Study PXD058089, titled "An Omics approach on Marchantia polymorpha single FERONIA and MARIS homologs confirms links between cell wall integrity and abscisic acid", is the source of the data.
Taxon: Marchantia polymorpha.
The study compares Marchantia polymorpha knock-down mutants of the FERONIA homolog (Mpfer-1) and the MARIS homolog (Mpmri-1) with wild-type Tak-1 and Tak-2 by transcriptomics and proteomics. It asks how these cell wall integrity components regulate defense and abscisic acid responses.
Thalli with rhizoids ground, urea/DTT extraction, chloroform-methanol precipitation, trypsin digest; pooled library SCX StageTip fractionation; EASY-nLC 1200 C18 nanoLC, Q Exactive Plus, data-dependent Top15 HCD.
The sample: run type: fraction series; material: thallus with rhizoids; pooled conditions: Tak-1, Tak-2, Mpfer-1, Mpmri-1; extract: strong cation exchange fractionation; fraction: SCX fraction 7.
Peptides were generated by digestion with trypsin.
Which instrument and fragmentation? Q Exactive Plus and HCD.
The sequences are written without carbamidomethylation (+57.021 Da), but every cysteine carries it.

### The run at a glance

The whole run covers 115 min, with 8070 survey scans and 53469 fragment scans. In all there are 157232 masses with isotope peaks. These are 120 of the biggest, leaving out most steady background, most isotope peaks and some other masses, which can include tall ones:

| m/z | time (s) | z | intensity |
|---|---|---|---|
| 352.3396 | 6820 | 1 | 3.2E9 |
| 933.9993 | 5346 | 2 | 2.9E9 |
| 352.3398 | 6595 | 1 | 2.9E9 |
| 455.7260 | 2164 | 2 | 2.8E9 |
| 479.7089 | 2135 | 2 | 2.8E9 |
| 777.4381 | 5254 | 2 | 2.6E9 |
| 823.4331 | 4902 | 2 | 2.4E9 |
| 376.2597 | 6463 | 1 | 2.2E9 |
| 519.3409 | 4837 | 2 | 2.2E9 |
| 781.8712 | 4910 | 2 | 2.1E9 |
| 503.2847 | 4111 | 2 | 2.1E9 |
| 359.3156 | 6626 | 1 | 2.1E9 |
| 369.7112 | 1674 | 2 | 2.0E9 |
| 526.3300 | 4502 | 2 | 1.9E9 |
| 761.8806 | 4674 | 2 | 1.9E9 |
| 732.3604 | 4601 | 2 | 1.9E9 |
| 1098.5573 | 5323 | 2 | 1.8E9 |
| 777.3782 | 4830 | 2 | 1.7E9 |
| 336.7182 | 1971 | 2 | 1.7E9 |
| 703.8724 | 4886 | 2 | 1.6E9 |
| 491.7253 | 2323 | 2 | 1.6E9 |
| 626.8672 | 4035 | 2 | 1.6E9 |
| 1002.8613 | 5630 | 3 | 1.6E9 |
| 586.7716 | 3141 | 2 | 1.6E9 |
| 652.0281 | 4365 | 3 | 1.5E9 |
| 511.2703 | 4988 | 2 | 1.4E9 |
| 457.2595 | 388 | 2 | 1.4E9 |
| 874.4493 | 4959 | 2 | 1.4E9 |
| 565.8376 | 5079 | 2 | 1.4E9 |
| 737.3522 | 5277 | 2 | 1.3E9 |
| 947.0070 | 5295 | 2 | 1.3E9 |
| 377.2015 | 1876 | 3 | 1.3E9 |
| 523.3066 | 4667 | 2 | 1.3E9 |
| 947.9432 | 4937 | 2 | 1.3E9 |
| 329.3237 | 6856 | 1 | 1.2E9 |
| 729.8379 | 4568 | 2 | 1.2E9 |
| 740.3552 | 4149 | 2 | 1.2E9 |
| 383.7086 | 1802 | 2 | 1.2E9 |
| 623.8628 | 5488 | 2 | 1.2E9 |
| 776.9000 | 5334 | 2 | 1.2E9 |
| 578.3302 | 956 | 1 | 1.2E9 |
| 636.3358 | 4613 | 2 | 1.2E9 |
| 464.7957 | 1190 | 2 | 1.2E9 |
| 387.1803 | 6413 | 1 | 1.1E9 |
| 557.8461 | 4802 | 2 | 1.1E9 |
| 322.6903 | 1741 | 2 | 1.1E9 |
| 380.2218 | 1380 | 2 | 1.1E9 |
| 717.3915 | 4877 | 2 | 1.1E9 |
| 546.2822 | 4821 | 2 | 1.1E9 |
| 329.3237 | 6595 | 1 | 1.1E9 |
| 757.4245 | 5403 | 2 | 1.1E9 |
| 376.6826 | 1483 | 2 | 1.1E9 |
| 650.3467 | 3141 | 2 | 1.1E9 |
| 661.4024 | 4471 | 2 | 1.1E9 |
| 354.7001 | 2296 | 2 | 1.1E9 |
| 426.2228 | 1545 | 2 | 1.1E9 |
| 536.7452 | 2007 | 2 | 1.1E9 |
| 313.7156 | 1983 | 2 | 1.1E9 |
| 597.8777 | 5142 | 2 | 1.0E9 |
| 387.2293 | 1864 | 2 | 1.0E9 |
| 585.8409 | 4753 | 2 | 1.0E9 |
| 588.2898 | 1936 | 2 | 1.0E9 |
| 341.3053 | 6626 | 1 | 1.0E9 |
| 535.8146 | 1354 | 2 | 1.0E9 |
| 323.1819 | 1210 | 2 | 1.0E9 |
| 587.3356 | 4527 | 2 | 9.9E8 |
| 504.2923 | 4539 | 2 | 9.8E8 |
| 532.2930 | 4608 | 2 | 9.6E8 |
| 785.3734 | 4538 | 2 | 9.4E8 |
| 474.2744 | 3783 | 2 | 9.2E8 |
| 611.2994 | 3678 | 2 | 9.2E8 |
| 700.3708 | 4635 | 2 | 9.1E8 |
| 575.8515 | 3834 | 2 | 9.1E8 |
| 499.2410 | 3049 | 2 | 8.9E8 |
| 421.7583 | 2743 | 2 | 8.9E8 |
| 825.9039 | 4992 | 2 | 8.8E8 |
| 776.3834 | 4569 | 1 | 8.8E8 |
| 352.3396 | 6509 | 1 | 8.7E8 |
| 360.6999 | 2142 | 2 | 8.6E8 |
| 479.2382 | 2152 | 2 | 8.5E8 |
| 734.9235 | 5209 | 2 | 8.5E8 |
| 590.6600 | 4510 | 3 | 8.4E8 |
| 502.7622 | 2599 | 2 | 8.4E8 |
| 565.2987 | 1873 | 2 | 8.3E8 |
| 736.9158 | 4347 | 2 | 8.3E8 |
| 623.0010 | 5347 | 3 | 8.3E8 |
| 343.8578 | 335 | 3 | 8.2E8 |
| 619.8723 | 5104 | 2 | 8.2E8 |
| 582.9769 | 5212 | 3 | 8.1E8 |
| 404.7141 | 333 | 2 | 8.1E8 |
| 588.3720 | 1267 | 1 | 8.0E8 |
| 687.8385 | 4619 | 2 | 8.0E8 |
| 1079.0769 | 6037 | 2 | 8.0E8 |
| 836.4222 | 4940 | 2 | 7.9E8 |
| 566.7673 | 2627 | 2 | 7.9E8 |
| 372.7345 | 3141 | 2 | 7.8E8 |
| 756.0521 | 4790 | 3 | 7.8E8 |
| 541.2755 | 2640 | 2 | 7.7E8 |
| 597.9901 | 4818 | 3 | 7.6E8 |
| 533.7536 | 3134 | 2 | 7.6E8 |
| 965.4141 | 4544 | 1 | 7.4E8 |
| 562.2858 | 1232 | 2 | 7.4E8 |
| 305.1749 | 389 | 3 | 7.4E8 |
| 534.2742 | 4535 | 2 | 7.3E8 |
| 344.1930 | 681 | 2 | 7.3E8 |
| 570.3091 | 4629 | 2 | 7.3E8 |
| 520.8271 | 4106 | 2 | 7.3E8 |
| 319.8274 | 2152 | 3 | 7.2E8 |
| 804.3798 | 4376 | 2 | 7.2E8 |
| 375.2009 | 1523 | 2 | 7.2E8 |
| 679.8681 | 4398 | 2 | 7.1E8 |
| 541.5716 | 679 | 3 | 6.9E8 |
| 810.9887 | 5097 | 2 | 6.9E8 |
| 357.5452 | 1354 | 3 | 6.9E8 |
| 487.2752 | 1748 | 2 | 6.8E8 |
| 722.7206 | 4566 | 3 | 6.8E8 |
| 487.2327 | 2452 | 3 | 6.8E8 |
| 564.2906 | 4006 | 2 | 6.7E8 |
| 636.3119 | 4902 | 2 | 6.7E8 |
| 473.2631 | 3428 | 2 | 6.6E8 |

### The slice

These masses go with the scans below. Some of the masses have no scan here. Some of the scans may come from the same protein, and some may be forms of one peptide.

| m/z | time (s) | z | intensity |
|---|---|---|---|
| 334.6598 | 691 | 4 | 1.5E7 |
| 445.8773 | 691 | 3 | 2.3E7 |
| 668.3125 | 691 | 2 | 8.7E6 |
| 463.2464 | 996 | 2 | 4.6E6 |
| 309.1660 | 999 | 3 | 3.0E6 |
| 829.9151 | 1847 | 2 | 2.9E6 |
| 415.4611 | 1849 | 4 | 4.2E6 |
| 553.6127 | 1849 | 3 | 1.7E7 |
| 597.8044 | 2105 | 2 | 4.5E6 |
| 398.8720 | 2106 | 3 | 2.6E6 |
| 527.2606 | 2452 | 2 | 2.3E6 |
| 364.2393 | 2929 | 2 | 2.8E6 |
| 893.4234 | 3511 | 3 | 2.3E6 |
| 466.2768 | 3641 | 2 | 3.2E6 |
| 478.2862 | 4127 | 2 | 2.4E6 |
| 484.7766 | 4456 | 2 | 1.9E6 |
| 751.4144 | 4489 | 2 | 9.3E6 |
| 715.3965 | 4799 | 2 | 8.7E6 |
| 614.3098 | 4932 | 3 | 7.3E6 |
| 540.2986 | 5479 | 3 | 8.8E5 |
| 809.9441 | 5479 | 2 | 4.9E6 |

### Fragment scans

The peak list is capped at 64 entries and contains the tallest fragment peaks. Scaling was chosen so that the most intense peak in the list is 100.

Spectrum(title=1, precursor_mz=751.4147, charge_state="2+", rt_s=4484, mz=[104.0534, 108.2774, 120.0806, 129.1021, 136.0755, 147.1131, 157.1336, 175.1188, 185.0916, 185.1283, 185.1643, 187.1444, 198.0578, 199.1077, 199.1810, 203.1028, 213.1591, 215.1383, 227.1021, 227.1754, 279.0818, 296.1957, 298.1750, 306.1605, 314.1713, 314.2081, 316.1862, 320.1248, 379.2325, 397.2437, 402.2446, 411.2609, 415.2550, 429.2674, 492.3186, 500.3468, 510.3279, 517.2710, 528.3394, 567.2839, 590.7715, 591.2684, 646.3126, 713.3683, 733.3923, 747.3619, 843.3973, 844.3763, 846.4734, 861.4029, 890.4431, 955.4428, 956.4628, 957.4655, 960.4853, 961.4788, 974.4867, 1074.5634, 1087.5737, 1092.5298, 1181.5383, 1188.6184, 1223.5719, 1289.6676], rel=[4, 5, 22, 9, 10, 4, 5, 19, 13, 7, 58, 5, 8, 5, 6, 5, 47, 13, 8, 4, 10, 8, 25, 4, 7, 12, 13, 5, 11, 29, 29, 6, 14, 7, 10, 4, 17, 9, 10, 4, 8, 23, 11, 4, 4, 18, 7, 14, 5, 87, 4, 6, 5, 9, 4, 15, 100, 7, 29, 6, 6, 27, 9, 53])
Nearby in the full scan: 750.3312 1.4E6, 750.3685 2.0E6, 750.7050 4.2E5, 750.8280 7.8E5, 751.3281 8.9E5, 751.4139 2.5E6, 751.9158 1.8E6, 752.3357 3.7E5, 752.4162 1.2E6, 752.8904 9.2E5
Marked peaks:
| m/z | ion |
|---|---|
| 175.1188 | y1 |
| 185.0916 | int(TT-18) |
| 185.1643 | a2 |
| 187.1444 | int(IT-28) |
| 199.1810 | int(LI-28) |
| 203.1028 | int(TT) |
| 213.1591 | b2 |
| 215.1383 | int(IT) |
| 227.1754 | int(LI) |
| 296.1957 | b3-18 |
| 298.1750 | int(ITT-18) |
| 314.2081 | b3 |
| 316.1862 | int(ITT) |
| 397.2437 | b4-18 |
| 402.2446 | y4 |
| 415.2550 | b4 |
| 429.2674 | int(ITTL) |
| 500.3468 | a5 |
| 510.3279 | b5-18 |
| 517.2710 | y5 |
| 528.3394 | b5 |
| 646.3126 | y6 |
| 747.3619 | y7 |
| 843.3973 | y8-18 |
| 844.3763 | y8-17 |
| 861.4029 | y8 |
| 957.4655 | y9-17 |
| 974.4867 | y9 |
| 1087.5737 | y10 |
| 1188.6184 | y11 |
| 1289.6676 | y12 |
Top candidate: VITTLINTEDGGIR - 99%

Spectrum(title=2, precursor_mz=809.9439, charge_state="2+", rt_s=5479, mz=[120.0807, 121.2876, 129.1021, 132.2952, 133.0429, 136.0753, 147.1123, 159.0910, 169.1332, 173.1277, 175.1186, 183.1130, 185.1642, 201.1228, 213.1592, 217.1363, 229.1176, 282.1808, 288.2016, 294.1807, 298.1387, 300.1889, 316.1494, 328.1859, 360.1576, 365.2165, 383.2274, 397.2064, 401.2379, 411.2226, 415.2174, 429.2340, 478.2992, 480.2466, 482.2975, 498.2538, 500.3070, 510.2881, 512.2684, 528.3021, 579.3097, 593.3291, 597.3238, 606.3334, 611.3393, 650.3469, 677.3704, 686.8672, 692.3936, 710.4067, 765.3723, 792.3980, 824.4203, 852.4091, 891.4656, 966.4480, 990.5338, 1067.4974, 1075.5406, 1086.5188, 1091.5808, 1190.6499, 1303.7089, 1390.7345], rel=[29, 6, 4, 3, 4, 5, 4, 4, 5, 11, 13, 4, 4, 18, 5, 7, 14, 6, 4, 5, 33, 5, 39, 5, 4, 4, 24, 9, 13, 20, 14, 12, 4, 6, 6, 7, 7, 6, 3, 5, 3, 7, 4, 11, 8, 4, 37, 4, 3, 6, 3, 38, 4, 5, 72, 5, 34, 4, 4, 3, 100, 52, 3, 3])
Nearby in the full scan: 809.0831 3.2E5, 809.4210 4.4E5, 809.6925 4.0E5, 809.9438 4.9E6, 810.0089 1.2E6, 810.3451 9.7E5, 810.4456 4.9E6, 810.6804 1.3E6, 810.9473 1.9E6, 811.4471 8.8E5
Marked peaks:
| m/z | ion |
|---|---|
| 120.0807 | F immonium |
| 175.1186 | y1 |
| 185.1642 | int(IV-28) |
| 201.1228 | a2 |
| 213.1592 | int(IV) |
| 229.1176 | b2 |
| 282.1808 | int(SIV-18) |
| 288.2016 | y2 |
| 298.1387 | b3-18 |
| 300.1889 | int(SIV) |
| 316.1494 | b3 |
| 401.2379 | a4 |
| 411.2226 | b4-18 |
| 415.2174 | int(DSIV) |
| 429.2340 | b4 |
| 500.3070 | a5 |
| 510.2881 | b5-18 |
| 528.3021 | b5 |
| 606.3334 | y5 |
| 611.3393 | b6-18 |
| 677.3704 | y6 |
| 710.4067 | b7-18 |
| 792.3980 | y7 |
| 891.4656 | y8 |
| 990.5338 | y9 |
| 1091.5808 | y10 |
| 1190.6499 | y11 |
Top candidate: LDSIVTVVDAGNFLR - 99%

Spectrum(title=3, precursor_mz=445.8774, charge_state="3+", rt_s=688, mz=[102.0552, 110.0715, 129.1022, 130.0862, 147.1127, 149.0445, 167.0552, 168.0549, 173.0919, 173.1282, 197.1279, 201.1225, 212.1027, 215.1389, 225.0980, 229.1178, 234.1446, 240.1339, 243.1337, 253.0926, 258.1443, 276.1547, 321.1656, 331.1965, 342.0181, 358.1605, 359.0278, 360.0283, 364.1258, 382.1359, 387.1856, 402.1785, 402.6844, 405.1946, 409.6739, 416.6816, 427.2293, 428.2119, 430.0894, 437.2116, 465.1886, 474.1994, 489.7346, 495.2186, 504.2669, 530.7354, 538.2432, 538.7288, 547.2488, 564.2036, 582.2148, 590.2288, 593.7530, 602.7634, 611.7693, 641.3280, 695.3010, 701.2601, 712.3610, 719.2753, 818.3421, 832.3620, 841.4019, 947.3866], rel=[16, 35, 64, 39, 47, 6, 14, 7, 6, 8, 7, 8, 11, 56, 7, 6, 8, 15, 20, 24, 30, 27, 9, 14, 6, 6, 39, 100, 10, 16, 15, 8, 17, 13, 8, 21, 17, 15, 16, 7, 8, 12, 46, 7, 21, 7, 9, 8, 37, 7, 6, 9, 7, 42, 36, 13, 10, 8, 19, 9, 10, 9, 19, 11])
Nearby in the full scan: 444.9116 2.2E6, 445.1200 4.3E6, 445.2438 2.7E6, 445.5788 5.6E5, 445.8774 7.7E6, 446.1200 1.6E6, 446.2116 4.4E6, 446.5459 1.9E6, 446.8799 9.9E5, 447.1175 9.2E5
Marked peaks:
| m/z | ion |
|---|---|
| 102.0552 | E immonium |
| 110.0715 | H immonium |
| 129.1022 | y1-18 |
| 130.0862 | y1-17 |
| 147.1127 | y1 |
| 201.1225 | int(VE-28) |
| 215.1389 | a2 |
| 225.0980 | int(DH-28) |
| 229.1178 | int(VE) |
| 243.1337 | b2 |
| 253.0926 | int(DH) |
| 258.1443 | y2-18 |
| 276.1547 | y2 |
| 321.1656 | y5^2 |
| 358.1605 | b3 |
| 364.1258 | int(EDH-18) |
| 382.1359 | int(EDH) |
| 387.1856 | y3-18 |
| 405.1946 | y3 |
| 416.6816 | b7^2 |
| 437.2116 | int(EAHV) |
| 489.7346 | y8^2 |
| 495.2186 | b4 |
| 504.2669 | y4 |
| 530.7354 | b9^2 |
| 538.2432 | y9-18^2 |
| 547.2488 | y9^2 |
| 602.7634 | y10-18^2 |
| 611.7693 | y10^2 |
| 641.3280 | y5 |
| 695.3010 | b6 |
| 712.3610 | y6 |
| 832.3620 | b7 |
| 841.4019 | y7 |
Top candidate: LEDHEAHVEEK - 99%

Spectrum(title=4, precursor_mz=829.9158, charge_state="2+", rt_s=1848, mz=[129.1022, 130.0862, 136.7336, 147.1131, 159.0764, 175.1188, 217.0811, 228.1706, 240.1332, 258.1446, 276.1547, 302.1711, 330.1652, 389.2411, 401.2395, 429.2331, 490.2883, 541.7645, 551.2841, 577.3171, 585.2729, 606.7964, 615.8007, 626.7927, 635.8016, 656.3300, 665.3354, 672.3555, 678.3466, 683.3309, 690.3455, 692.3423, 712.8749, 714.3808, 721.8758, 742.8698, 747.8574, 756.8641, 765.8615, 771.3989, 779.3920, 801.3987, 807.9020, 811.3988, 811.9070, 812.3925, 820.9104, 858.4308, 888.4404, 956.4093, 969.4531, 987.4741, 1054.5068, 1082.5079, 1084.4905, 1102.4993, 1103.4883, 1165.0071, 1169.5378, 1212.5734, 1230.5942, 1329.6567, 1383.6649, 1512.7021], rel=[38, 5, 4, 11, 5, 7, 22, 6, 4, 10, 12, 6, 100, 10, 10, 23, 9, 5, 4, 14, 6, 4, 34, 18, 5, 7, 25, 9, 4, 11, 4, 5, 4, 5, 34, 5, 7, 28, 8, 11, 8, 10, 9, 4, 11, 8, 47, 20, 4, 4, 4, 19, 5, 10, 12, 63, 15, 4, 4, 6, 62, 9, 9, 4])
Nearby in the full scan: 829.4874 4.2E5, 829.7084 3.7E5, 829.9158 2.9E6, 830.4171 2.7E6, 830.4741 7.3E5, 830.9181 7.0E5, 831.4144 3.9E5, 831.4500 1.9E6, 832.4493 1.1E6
Marked peaks:
| m/z | ion |
|---|---|
| 129.1022 | y1-18 |
| 130.0862 | y1-17 |
| 147.1131 | y1 |
| 217.0811 | b2 |
| 228.1706 | int(VK) |
| 258.1446 | y2-18 |
| 276.1547 | y2 |
| 302.1711 | a3 |
| 330.1652 | b3 |
| 389.2411 | y3 |
| 401.2395 | a4 |
| 429.2331 | b4 |
| 490.2883 | y4 |
| 541.7645 | b10^2 |
| 577.3171 | y5 |
| 585.2729 | b11^2 |
| 606.7964 | y11-18^2 |
| 615.8007 | y11^2 |
| 626.7927 | b12-18^2 |
| 635.8016 | b12^2 |
| 656.3300 | y12-18^2 |
| 665.3354 | y12^2 |
| 672.3555 | b6 |
| 683.3309 | b13-18^2 |
| 692.3423 | b13^2 |
| 712.8749 | y13-18^2 |
| 714.3808 | y6 |
| 721.8758 | y13^2 |
| 747.8574 | b14-18^2 |
| 756.8641 | b14^2 |
| 771.3989 | y7 |
| 779.3920 | y14^2 |
| 801.3987 | b7 |
| 820.9104 | p-18^2 |
| 858.4308 | y8 |
| 888.4404 | b8 |
| 969.4531 | y9-18 |
| 987.4741 | y9 |
| 1082.5079 | b10 |
| 1084.4905 | y10-18 |
| 1102.4993 | y10 |
| 1169.5378 | b11 |
| 1212.5734 | y11-18 |
| 1230.5942 | y11 |
| 1329.6567 | y12 |
| 1383.6649 | b13 |
| 1512.7021 | b14 |
Top candidate: TDLVKDESGHSTLEK - 99%

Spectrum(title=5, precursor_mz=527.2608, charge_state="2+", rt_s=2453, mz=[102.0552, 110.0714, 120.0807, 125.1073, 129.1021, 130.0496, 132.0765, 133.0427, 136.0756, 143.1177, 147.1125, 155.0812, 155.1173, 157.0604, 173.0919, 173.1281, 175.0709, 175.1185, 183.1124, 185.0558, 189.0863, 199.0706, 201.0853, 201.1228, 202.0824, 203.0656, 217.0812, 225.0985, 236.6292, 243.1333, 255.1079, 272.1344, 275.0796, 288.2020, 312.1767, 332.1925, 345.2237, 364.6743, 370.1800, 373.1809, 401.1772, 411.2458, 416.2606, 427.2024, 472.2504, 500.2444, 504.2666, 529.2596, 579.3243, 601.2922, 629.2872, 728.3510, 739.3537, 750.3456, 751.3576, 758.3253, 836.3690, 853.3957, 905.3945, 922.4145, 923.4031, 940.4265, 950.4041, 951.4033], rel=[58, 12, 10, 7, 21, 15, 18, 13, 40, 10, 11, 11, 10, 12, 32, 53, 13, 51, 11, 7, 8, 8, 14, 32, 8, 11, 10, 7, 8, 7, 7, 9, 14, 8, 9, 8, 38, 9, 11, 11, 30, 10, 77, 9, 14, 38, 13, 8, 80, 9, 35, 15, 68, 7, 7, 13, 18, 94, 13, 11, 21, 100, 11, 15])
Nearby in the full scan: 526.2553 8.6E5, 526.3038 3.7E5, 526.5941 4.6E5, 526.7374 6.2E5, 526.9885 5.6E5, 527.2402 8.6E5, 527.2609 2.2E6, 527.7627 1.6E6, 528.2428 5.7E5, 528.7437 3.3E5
Marked peaks:
| m/z | ion |
|---|---|
| 133.0427 | C(cam) immonium |
| 136.0756 | Y immonium |
| 173.1281 | a2 |
| 175.1185 | y1 |
| 183.1124 | b2-18 |
| 201.1228 | b2 |
| 202.0824 | int(SN) |
| 275.0796 | int(NC) |
| 288.2020 | y2 |
| 345.2237 | y3 |
| 370.1800 | y6^2 |
| 416.2606 | y4 |
| 427.2024 | y7^2 |
| 579.3243 | y5 |
| 739.3537 | y6 |
| 836.3690 | y7-17 |
| 853.3957 | y7 |
| 922.4145 | y8-18 |
| 923.4031 | y8-17 |
| 940.4265 | y8 |
Top candidate: LSNCYAGLR - 99%

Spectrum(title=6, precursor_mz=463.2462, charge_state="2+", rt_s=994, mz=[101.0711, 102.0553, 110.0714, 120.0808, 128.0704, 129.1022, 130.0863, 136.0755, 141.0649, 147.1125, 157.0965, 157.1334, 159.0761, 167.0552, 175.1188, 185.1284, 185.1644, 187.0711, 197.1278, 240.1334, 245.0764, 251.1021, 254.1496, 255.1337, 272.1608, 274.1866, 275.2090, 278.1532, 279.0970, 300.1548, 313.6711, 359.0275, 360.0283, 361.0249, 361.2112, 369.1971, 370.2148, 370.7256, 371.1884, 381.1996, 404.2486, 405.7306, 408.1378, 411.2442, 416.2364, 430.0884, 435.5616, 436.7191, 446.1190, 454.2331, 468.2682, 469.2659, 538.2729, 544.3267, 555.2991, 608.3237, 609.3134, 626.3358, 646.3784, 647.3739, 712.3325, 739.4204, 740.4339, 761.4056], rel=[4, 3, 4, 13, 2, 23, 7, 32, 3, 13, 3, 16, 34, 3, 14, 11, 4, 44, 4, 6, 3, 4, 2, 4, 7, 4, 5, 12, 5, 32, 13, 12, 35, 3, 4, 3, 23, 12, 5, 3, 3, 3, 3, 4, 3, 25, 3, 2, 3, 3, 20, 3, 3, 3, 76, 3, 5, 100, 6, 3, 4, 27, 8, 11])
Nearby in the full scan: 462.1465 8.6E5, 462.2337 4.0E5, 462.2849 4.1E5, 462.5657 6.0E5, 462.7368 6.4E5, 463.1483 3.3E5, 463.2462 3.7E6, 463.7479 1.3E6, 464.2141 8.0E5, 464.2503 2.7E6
Marked peaks:
| m/z | ion |
|---|---|
| 110.0714 | H immonium |
| 157.1334 | int(AL-28) |
| 159.0761 | a2 |
| 175.1188 | y1 |
| 185.1284 | int(AL) |
| 187.0711 | b2 |
| 272.1608 | a3 |
| 274.1866 | y2 |
| 278.1532 | y5^2 |
| 300.1548 | b3 |
| 313.6711 | y6^2 |
| 361.2112 | y7-18^2 |
| 370.2148 | y7^2 |
| 371.1884 | b4 |
| 405.7306 | y8^2 |
| 411.2442 | y3 |
| 468.2682 | y4 |
| 538.2729 | y5-17 |
| 555.2991 | y5 |
| 608.3237 | y6-18 |
| 609.3134 | y6-17 |
| 626.3358 | y6 |
| 739.4204 | y7 |
Top candidate: DALASGHVR - 99%

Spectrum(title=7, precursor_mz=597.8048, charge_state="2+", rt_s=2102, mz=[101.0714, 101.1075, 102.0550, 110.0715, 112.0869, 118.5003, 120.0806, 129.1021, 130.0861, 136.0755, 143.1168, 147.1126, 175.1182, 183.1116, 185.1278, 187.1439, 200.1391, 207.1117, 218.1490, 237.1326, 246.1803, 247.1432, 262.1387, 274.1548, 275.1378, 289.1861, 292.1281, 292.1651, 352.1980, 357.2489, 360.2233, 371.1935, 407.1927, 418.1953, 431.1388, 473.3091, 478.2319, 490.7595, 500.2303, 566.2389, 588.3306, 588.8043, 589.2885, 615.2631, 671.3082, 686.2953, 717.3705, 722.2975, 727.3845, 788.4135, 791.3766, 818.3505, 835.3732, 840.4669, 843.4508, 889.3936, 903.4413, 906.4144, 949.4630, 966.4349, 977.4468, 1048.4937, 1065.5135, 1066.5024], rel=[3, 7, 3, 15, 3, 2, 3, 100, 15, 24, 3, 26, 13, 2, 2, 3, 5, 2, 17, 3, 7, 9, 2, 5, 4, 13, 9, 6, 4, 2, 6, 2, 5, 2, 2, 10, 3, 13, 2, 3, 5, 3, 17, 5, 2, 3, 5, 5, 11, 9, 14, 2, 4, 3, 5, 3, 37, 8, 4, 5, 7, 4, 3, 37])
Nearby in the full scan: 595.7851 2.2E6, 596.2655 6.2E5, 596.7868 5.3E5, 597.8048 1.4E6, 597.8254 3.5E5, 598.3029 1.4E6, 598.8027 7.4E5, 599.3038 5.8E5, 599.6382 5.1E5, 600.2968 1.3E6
Marked peaks:
| m/z | ion |
|---|---|
| 101.1075 | a1 |
| 102.0550 | E immonium |
| 129.1021 | y1-18 |
| 130.0861 | y1-17 |
| 136.0755 | Y immonium |
| 147.1126 | y1 |
| 185.1278 | int(LA) |
| 200.1391 | y2-18 |
| 218.1490 | y2 |
| 274.1548 | b2-18 |
| 275.1378 | b2-17 |
| 289.1861 | y3 |
| 292.1651 | b2 |
| 360.2233 | y4 |
| 371.1935 | int(DLAA) |
| 407.1927 | b3 |
| 418.1953 | b7^2 |
| 431.1388 | int(DAED) |
| 473.3091 | y5 |
| 478.2319 | b4 |
| 588.3306 | y6 |
| 588.8043 | p-18^2 |
| 589.2885 | p-17^2 |
| 717.3705 | y7 |
| 722.2975 | b6 |
| 788.4135 | y8 |
| 818.3505 | b7-17 |
| 835.3732 | b7 |
| 889.3936 | b8-17 |
| 903.4413 | y9 |
| 906.4144 | b8 |
| 949.4630 | a9 |
| 977.4468 | b9 |
| 1048.4937 | b10 |
| 1066.5024 | y10 |
Top candidate: KYDAEDLAAAK - 99%

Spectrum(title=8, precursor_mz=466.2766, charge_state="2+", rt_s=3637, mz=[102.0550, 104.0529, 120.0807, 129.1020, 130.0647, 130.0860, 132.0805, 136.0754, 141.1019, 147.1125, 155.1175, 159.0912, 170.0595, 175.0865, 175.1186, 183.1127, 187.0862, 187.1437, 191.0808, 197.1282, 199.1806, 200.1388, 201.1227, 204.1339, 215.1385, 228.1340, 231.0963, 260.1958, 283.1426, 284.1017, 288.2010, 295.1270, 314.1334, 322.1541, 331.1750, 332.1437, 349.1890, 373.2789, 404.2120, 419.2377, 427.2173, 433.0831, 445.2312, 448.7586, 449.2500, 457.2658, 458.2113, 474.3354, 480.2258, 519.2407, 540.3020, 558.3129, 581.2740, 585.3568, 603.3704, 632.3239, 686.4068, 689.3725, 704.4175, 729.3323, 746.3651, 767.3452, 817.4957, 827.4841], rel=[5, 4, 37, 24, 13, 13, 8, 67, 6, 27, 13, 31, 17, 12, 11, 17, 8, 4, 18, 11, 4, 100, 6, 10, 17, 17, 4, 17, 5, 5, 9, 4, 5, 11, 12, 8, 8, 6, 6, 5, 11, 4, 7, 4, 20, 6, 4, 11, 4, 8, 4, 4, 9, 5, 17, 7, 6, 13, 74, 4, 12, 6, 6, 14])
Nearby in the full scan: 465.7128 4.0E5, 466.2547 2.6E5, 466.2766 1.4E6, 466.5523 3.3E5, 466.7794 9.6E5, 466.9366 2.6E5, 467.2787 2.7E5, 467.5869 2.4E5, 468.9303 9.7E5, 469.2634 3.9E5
Marked peaks:
| m/z | ion |
|---|---|
| 102.0550 | E immonium |
| 129.1020 | y1-18 |
| 130.0860 | y1-17 |
| 147.1125 | y1 |
| 200.1388 | a2 |
| 228.1340 | b2 |
| 260.1958 | y2 |
| 314.1334 | int(TET-18) |
| 332.1437 | int(TET) |
| 373.2789 | y3 |
| 445.2312 | int(LTET) |
| 457.2658 | p-18^2 |
| 585.3568 | y5-18 |
| 603.3704 | y5 |
| 686.4068 | y6-18 |
| 704.4175 | y6 |
| 817.4957 | y7 |
Top candidate: NLTETLLK - 99%

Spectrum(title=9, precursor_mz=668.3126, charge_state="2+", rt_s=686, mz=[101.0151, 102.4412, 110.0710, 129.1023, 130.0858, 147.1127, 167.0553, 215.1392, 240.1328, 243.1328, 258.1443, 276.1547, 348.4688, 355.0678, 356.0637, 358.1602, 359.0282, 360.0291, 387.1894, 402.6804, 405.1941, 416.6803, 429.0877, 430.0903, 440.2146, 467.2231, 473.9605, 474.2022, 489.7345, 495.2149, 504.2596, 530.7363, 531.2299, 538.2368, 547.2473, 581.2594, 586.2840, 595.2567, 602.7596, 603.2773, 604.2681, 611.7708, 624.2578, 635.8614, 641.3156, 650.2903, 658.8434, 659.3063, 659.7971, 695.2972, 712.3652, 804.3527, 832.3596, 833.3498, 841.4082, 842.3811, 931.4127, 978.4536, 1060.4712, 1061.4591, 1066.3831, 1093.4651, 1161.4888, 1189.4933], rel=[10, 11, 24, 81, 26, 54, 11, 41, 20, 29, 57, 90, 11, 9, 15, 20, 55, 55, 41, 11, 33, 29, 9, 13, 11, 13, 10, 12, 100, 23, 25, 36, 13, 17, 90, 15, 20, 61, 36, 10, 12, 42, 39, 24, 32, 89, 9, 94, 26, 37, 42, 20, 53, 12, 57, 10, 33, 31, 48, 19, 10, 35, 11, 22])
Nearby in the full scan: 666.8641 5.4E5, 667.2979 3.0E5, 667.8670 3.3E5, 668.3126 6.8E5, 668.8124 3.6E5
Same neutral mass as scan 3, at another charge and at about the same time. Recurring here: that scan's y3, y4, y5, y6, y7, y8^2, y9^2 and y10^2.
Marked peaks:
| m/z | ion |
|---|---|
| 110.0710 | H immonium |
| 129.1023 | y1-18 |
| 130.0858 | y1-17 |
| 147.1127 | y1 |
| 215.1392 | a2 |
| 243.1328 | b2 |
| 258.1443 | y2-18 |
| 276.1547 | y2 |
| 358.1602 | b3 |
| 387.1894 | y3-18 |
| 405.1941 | y3 |
| 416.6803 | b7^2 |
| 467.2231 | a4 |
| 489.7345 | y8^2 |
| 495.2149 | b4 |
| 504.2596 | y4 |
| 530.7363 | b9^2 |
| 538.2368 | y9-18^2 |
| 547.2473 | y9^2 |
| 595.2567 | b10^2 |
| 602.7596 | y10-18^2 |
| 611.7708 | y10^2 |
| 624.2578 | b5 |
| 641.3156 | y5 |
| 659.3063 | p-18^2 |
| 659.7971 | p-17^2 |
| 695.2972 | b6 |
| 712.3652 | y6 |
| 832.3596 | b7 |
| 841.4082 | y7 |
| 931.4127 | b8 |
| 978.4536 | y8 |
| 1060.4712 | b9 |
| 1189.4933 | b10 |
Top candidate: LEDHEAHVEEK - 99%

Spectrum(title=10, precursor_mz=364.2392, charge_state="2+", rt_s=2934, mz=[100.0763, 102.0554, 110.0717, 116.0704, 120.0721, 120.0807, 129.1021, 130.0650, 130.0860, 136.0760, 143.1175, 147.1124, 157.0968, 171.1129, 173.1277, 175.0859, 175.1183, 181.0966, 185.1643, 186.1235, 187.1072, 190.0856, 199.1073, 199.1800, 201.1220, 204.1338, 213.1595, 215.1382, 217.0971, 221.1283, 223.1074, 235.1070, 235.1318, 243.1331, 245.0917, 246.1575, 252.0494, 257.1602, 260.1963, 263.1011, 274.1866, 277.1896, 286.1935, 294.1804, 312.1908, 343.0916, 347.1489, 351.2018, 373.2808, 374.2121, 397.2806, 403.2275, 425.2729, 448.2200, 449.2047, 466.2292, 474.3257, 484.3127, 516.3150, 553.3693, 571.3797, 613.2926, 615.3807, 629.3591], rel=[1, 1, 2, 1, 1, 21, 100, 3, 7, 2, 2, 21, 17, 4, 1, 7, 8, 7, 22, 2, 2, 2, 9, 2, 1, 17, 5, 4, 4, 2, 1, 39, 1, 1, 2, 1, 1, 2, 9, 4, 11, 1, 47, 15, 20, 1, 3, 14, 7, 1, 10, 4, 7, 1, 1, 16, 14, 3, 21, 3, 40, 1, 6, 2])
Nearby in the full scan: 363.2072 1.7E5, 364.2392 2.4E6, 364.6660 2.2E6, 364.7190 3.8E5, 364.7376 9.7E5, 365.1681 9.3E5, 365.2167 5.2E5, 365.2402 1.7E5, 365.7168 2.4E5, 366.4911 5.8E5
Marked peaks:
| m/z | ion |
|---|---|
| 129.1021 | a2 |
| 130.0860 | y1-17 |
| 147.1124 | y1 |
| 157.0968 | b2 |
| 171.1129 | int(PT-28) |
| 181.0966 | int(PT-18) |
| 199.1073 | int(PT) |
| 215.1382 | int(TL) |
| 260.1963 | y2 |
| 277.1896 | y5-18^2 |
| 286.1935 | y5^2 |
| 294.1804 | int(PTL-18) |
| 312.1908 | int(PTL) |
| 373.2808 | y3 |
| 425.2729 | int(PTLI) |
| 474.3257 | y4 |
| 553.3693 | y5-18 |
| 571.3797 | y5 |
Top candidate: GVPTLIK - 85%

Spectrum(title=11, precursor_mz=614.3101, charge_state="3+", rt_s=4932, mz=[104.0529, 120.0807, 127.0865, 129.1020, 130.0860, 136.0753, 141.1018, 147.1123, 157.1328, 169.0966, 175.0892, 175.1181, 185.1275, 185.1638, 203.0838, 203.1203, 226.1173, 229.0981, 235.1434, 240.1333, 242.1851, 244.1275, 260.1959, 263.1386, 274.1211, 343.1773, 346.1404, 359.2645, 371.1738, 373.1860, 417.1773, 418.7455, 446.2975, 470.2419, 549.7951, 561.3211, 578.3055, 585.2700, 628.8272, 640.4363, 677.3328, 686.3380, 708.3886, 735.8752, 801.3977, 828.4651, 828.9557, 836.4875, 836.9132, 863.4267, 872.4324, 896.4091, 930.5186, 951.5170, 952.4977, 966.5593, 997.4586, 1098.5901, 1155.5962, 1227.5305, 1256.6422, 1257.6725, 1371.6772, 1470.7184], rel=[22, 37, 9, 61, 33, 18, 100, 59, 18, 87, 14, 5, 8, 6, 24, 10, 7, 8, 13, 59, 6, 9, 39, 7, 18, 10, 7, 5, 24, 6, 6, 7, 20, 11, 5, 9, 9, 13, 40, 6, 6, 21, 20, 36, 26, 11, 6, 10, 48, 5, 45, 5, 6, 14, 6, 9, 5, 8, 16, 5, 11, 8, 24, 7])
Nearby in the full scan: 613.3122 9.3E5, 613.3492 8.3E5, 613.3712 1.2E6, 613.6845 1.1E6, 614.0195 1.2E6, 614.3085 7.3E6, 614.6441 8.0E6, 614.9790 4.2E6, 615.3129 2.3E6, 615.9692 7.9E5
Marked peaks:
| m/z | ion |
|---|---|
| 104.0529 | M immonium |
| 120.0807 | F immonium |
| 129.1020 | y1-18 |
| 130.0860 | y1-17 |
| 141.1018 | a2 |
| 147.1123 | y1 |
| 169.0966 | b2 |
| 175.0892 | int(AM-28) |
| 203.0838 | int(AM) |
| 240.1333 | b3 |
| 242.1851 | y2-18 |
| 244.1275 | int(DK) |
| 260.1959 | y2 |
| 274.1211 | int(AAM) |
| 343.1773 | a4 |
| 346.1404 | int(MVD) |
| 359.2645 | y3 |
| 371.1738 | b4 |
| 417.1773 | int(AMVD) |
| 418.7455 | y7^2 |
| 446.2975 | y4 |
| 470.2419 | b5 |
| 549.7951 | y9^2 |
| 561.3211 | y5 |
| 578.3055 | y10^2 |
| 585.2700 | b6 |
| 628.8272 | y11^2 |
| 677.3328 | y12-18^2 |
| 686.3380 | y12^2 |
| 708.3886 | y6 |
| 735.8752 | y13^2 |
| 801.3977 | y14^2 |
| 836.4875 | y7 |
| 836.9132 | y15^2 |
| 863.4267 | y16-18^2 |
| 872.4324 | y16^2 |
| 951.5170 | y8 |
| 1098.5901 | y9 |
| 1155.5962 | y10 |
| 1256.6422 | y11 |
| 1371.6772 | y12 |
Top candidate: PAAMVDTGFDKFDSVLK - 99%

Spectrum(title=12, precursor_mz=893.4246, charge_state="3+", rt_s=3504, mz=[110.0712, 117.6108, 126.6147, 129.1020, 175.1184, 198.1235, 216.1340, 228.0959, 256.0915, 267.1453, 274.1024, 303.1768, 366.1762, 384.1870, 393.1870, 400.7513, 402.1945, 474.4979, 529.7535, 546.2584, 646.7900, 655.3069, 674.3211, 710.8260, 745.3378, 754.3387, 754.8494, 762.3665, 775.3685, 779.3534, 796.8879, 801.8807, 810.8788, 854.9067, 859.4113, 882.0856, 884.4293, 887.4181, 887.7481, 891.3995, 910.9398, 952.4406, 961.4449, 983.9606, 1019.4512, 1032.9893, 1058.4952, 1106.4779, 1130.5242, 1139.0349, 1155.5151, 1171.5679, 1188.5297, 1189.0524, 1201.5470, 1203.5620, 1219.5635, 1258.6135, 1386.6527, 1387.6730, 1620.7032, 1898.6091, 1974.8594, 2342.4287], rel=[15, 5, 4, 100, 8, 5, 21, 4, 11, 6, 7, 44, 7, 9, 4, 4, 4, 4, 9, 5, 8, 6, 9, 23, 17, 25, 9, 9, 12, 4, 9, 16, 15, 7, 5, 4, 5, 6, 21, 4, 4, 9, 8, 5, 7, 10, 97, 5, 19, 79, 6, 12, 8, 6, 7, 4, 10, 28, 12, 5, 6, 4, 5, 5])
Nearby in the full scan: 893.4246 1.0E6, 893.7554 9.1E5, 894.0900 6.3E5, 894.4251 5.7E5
Marked peaks:
| m/z | ion |
|---|---|
| 110.0712 | H immonium |
| 175.1184 | y1 |
| 198.1235 | int(SK-18) |
| 216.1340 | int(SK) |
| 256.0915 | b3-18 |
| 274.1024 | b3 |
| 303.1768 | y2 |
| 384.1870 | b4-18 |
| 402.1945 | b4 |
| 529.7535 | y8^2 |
| 546.2584 | y4 |
| 646.7900 | b12^2 |
| 674.3211 | y5 |
| 710.8260 | b13^2 |
| 745.3378 | b14-18^2 |
| 754.3387 | b14^2 |
| 762.3665 | y12^2 |
| 775.3685 | y6 |
| 801.8807 | b15-18^2 |
| 810.8788 | b15^2 |
| 854.9067 | y14^2 |
| 859.4113 | b16^2 |
| 887.4181 | p-18^3 |
| 887.7481 | p-17^3 |
| 952.4406 | b17^2 |
| 961.4449 | y7 |
| 1032.9893 | y17^2 |
| 1058.4952 | y8 |
| 1130.5242 | y19-17^2 |
| 1139.0349 | y19^2 |
| 1155.5151 | b11 |
| 1171.5679 | y9 |
| 1188.5297 | b21^2 |
| 1258.6135 | y10 |
| 1386.6527 | y11 |
Top candidate: (+42.01)-GSSKPDVEQGQHQSLPWTQQDQR - 99%

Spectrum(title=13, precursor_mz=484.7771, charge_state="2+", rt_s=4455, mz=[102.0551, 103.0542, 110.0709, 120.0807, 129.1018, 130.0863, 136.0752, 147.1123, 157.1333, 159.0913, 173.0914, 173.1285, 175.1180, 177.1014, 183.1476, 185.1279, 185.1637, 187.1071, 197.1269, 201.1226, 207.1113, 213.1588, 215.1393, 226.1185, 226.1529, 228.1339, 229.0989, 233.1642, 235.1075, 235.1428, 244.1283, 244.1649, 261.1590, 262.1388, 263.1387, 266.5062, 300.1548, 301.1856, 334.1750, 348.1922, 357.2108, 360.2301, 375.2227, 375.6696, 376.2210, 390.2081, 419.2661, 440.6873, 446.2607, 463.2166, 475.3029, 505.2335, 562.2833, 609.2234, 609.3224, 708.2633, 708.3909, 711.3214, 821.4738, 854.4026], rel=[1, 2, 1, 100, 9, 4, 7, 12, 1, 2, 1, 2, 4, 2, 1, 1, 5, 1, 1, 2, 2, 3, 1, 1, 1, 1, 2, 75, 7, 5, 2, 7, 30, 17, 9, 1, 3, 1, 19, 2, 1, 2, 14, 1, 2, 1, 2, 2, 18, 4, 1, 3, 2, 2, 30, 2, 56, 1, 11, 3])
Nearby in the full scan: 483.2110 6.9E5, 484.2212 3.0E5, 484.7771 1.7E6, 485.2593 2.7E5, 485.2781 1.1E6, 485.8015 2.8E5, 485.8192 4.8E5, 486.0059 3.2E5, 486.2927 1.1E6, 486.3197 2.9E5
Marked peaks:
| m/z | ion |
|---|---|
| 120.0807 | F immonium |
| 129.1018 | y1-18 |
| 130.0863 | y1-17 |
| 136.0752 | Y immonium |
| 147.1123 | y1 |
| 157.1333 | int(AL-28) |
| 185.1279 | int(AL) |
| 185.1637 | int(LV-28) |
| 207.1113 | int(YA-28) |
| 213.1588 | int(LV) |
| 233.1642 | a2 |
| 235.1075 | int(YA) |
| 235.1428 | int(VY-28) |
| 244.1283 | y2-18 |
| 261.1590 | b2 |
| 262.1388 | y2 |
| 263.1387 | int(VY) |
| 300.1548 | int(ALD) |
| 334.1750 | int(VYA) |
| 348.1922 | int(YAL) |
| 357.2108 | y3-18 |
| 360.2301 | b3 |
| 375.2227 | y3 |
| 376.2210 | int(LVY) |
| 446.2607 | y4 |
| 463.2166 | int(YALD) |
| 609.3224 | y5 |
| 708.3909 | y6 |
| 821.4738 | y7 |
Top candidate: FLVYALDK - 99%

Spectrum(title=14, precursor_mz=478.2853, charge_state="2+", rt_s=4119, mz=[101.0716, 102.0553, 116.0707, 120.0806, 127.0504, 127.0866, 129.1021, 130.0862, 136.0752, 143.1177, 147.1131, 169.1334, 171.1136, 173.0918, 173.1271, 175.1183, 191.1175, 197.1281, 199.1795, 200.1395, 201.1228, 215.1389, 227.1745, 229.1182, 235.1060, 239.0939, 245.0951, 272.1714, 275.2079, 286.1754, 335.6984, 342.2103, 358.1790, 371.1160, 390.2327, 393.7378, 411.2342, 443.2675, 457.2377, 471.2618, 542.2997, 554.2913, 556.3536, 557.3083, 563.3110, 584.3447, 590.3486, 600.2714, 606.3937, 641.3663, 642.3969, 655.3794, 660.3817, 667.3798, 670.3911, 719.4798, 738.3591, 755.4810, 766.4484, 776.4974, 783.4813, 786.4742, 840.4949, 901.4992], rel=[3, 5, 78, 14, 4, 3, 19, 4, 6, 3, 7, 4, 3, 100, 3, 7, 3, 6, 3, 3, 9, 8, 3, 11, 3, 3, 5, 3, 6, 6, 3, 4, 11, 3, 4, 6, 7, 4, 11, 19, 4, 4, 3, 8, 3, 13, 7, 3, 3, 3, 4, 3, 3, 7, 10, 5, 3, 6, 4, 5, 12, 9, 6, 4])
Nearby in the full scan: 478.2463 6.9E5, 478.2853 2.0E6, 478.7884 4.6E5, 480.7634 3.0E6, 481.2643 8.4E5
Marked peaks:
| m/z | ion |
|---|---|
| 116.0707 | y1 |
| 143.1177 | int(LG-28) |
| 171.1136 | int(LG) |
| 173.0918 | y2 |
| 199.1795 | int(LL-28) |
| 200.1395 | b2 |
| 227.1745 | int(LL) |
| 245.0951 | int(PM(+15.99)) |
| 286.1754 | y3 |
| 335.6984 | b6^2 |
| 358.1790 | int(PM(+15.99)L) |
| 471.2618 | int(PM(+15.99)LL) |
| 557.3083 | b5 |
| 584.3447 | int(PM(+15.99)LLL) |
| 606.3937 | b6-64 |
| 641.3663 | int(PM(+15.99)LLLG) |
| 642.3969 | a6 |
| 670.3911 | b6 |
| 719.4798 | b7-64 |
| 755.4810 | a7 |
| 766.4484 | b7-17 |
| 776.4974 | b8-64 |
| 783.4813 | b7 |
| 840.4949 | b8 |
Top candidate: KAPM(+15.99)LLLGP - 99%

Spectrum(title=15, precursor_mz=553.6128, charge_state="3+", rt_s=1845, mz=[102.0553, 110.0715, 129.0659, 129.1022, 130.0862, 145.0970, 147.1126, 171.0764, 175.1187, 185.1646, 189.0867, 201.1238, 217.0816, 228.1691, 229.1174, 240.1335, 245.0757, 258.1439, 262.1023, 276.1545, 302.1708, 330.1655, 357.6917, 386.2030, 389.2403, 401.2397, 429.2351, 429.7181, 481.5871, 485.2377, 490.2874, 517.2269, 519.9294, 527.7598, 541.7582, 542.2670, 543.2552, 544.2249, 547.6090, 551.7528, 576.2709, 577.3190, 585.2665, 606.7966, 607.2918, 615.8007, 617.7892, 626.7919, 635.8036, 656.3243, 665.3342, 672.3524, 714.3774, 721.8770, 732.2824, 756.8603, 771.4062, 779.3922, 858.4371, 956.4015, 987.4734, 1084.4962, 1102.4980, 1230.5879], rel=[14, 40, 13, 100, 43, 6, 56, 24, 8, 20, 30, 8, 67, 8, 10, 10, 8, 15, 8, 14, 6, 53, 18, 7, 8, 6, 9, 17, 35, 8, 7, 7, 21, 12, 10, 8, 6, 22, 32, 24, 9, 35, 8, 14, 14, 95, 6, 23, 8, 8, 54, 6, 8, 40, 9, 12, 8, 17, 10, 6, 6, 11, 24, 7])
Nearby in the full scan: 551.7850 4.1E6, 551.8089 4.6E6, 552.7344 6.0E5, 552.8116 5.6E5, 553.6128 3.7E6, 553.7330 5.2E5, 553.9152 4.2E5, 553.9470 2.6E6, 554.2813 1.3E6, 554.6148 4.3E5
Same neutral mass as scan 4, in a different charge state and at about the same time. Shared peaks include that scan's y8, y9, y10, y11, y11^2, y12^2, y13^2 and y14^2.
Marked peaks:
| m/z | ion |
|---|---|
| 102.0553 | E immonium |
| 110.0715 | H immonium |
| 129.1022 | y1-18 |
| 130.0862 | y1-17 |
| 147.1126 | y1 |
| 189.0867 | a2 |
| 201.1238 | int(DL-28) |
| 217.0816 | b2 |
| 228.1691 | int(VK) |
| 229.1174 | int(DL) |
| 245.0757 | int(DE) |
| 258.1439 | y2-18 |
| 276.1545 | y2 |
| 302.1708 | a3 |
| 330.1655 | b3 |
| 357.6917 | y6^2 |
| 386.2030 | y7^2 |
| 389.2403 | y3 |
| 401.2397 | a4 |
| 429.2351 | b4 |
| 429.7181 | y8^2 |
| 481.5871 | y13^3 |
| 485.2377 | y9-18^2 |
| 490.2874 | y4 |
| 519.9294 | y14^3 |
| 541.7582 | b10^2 |
| 547.6090 | p-18^3 |
| 551.7528 | y10^2 |
| 576.2709 | b11-18^2 |
| 577.3190 | y5 |
| 606.7966 | y11-18^2 |
| 607.2918 | y11-17^2 |
| 615.8007 | y11^2 |
| 626.7919 | b12-18^2 |
| 635.8036 | b12^2 |
| 656.3243 | y12-18^2 |
| 665.3342 | y12^2 |
| 672.3524 | b6 |
| 714.3774 | y6 |
| 721.8770 | y13^2 |
| 756.8603 | b14^2 |
| 779.3922 | y14^2 |
| 858.4371 | y8 |
| 987.4734 | y9 |
| 1084.4962 | y10-18 |
| 1102.4980 | y10 |
| 1230.5879 | y11 |
Top candidate: TDLVKDESGHSTLEK - 99%

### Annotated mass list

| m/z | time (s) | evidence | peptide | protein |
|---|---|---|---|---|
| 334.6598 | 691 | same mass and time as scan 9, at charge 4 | LEDHEAHVEEK | Thioredoxin domain-containing protein (A0A176WJ45) |
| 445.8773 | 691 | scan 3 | LEDHEAHVEEK | Thioredoxin domain-containing protein (A0A176WJ45) |
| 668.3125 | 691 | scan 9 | LEDHEAHVEEK | Thioredoxin domain-containing protein (A0A176WJ45) |
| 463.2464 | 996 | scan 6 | DALASGHVR | TOG domain-containing protein (A0A176VEH6) |
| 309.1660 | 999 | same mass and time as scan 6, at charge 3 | DALASGHVR | TOG domain-containing protein (A0A176VEH6) |
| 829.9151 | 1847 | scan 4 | TDLVKDESGHSTLEK | CobW C-terminal domain-containing protein (A0AAF6BAY0) |
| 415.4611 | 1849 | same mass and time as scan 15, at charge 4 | TDLVKDESGHSTLEK | CobW C-terminal domain-containing protein (A0AAF6BAY0) |
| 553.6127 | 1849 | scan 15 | TDLVKDESGHSTLEK | CobW C-terminal domain-containing protein (A0AAF6BAY0) |
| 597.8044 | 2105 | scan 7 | KYDAEDLAAAK | TOG domain-containing protein (A0A176VEH6) |
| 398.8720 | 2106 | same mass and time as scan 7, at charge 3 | KYDAEDLAAAK | TOG domain-containing protein (A0A176VEH6) |
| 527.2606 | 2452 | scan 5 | LSNCYAGLR | TOG domain-containing protein (A0A176VEH6) |
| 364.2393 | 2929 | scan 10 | GVPTLIK | Thioredoxin domain-containing protein (A0A176WJ45) |
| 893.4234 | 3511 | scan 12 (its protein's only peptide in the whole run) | (+42.01)-GSSKPDVEQGQHQSLPWTQQDQR | 60S ribosomal protein L18a-like protein (A0AAF6B436) (rests on one peptide) |
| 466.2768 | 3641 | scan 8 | NLTETLLK | CRAL-TRIO domain-containing protein (A0A176VKE8) |
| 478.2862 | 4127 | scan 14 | KAPM(+15.99)LLLGP | TOG domain-containing protein (A0A176VEH6) |
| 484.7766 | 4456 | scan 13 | FLVYALDK | CRAL-TRIO domain-containing protein (A0A176VKE8) |
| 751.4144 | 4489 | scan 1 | VITTLINTEDGGIR | TOG domain-containing protein (A0A176VEH6) |
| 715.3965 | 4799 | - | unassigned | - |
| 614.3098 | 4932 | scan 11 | PAAMVDTGFDKFDSVLK | Thioredoxin domain-containing protein (A0A176WJ45) |
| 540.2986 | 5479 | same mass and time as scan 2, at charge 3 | LDSIVTVVDAGNFLR | CobW C-terminal domain-containing protein (A0AAF6BAY0) |
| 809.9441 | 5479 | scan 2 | LDSIVTVVDAGNFLR | CobW C-terminal domain-containing protein (A0AAF6BAY0) |

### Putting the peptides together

- Scans 1, 5, 6, 7 and 14: 5 peptides of TOG domain-containing protein (AXG93_1860s1130, A0A176VEH6). These scans cover residues 182-199, 230-243, 282-292 and 345-353 of its 353 residues.
- Scans 2, 4 and 15: 2 peptides of CobW C-terminal domain-containing protein (Mp_4g17700, A0AAF6BAY0). These scans cover residues 192-206 and 235-249 of its 412 residues.
- Scans 3, 9, 10 and 11: 3 peptides of Thioredoxin domain-containing protein (AXG93_3105s1050, A0A176WJ45). These scans cover residues 128-144, 222-228 and 238-248 of its 254 residues.
- Scans 8 and 13: 2 peptides of CRAL-TRIO domain-containing protein (AXG93_3960s1370, A0A176VKE8). These scans cover residues 214-221 and 305-312 of its 354 residues.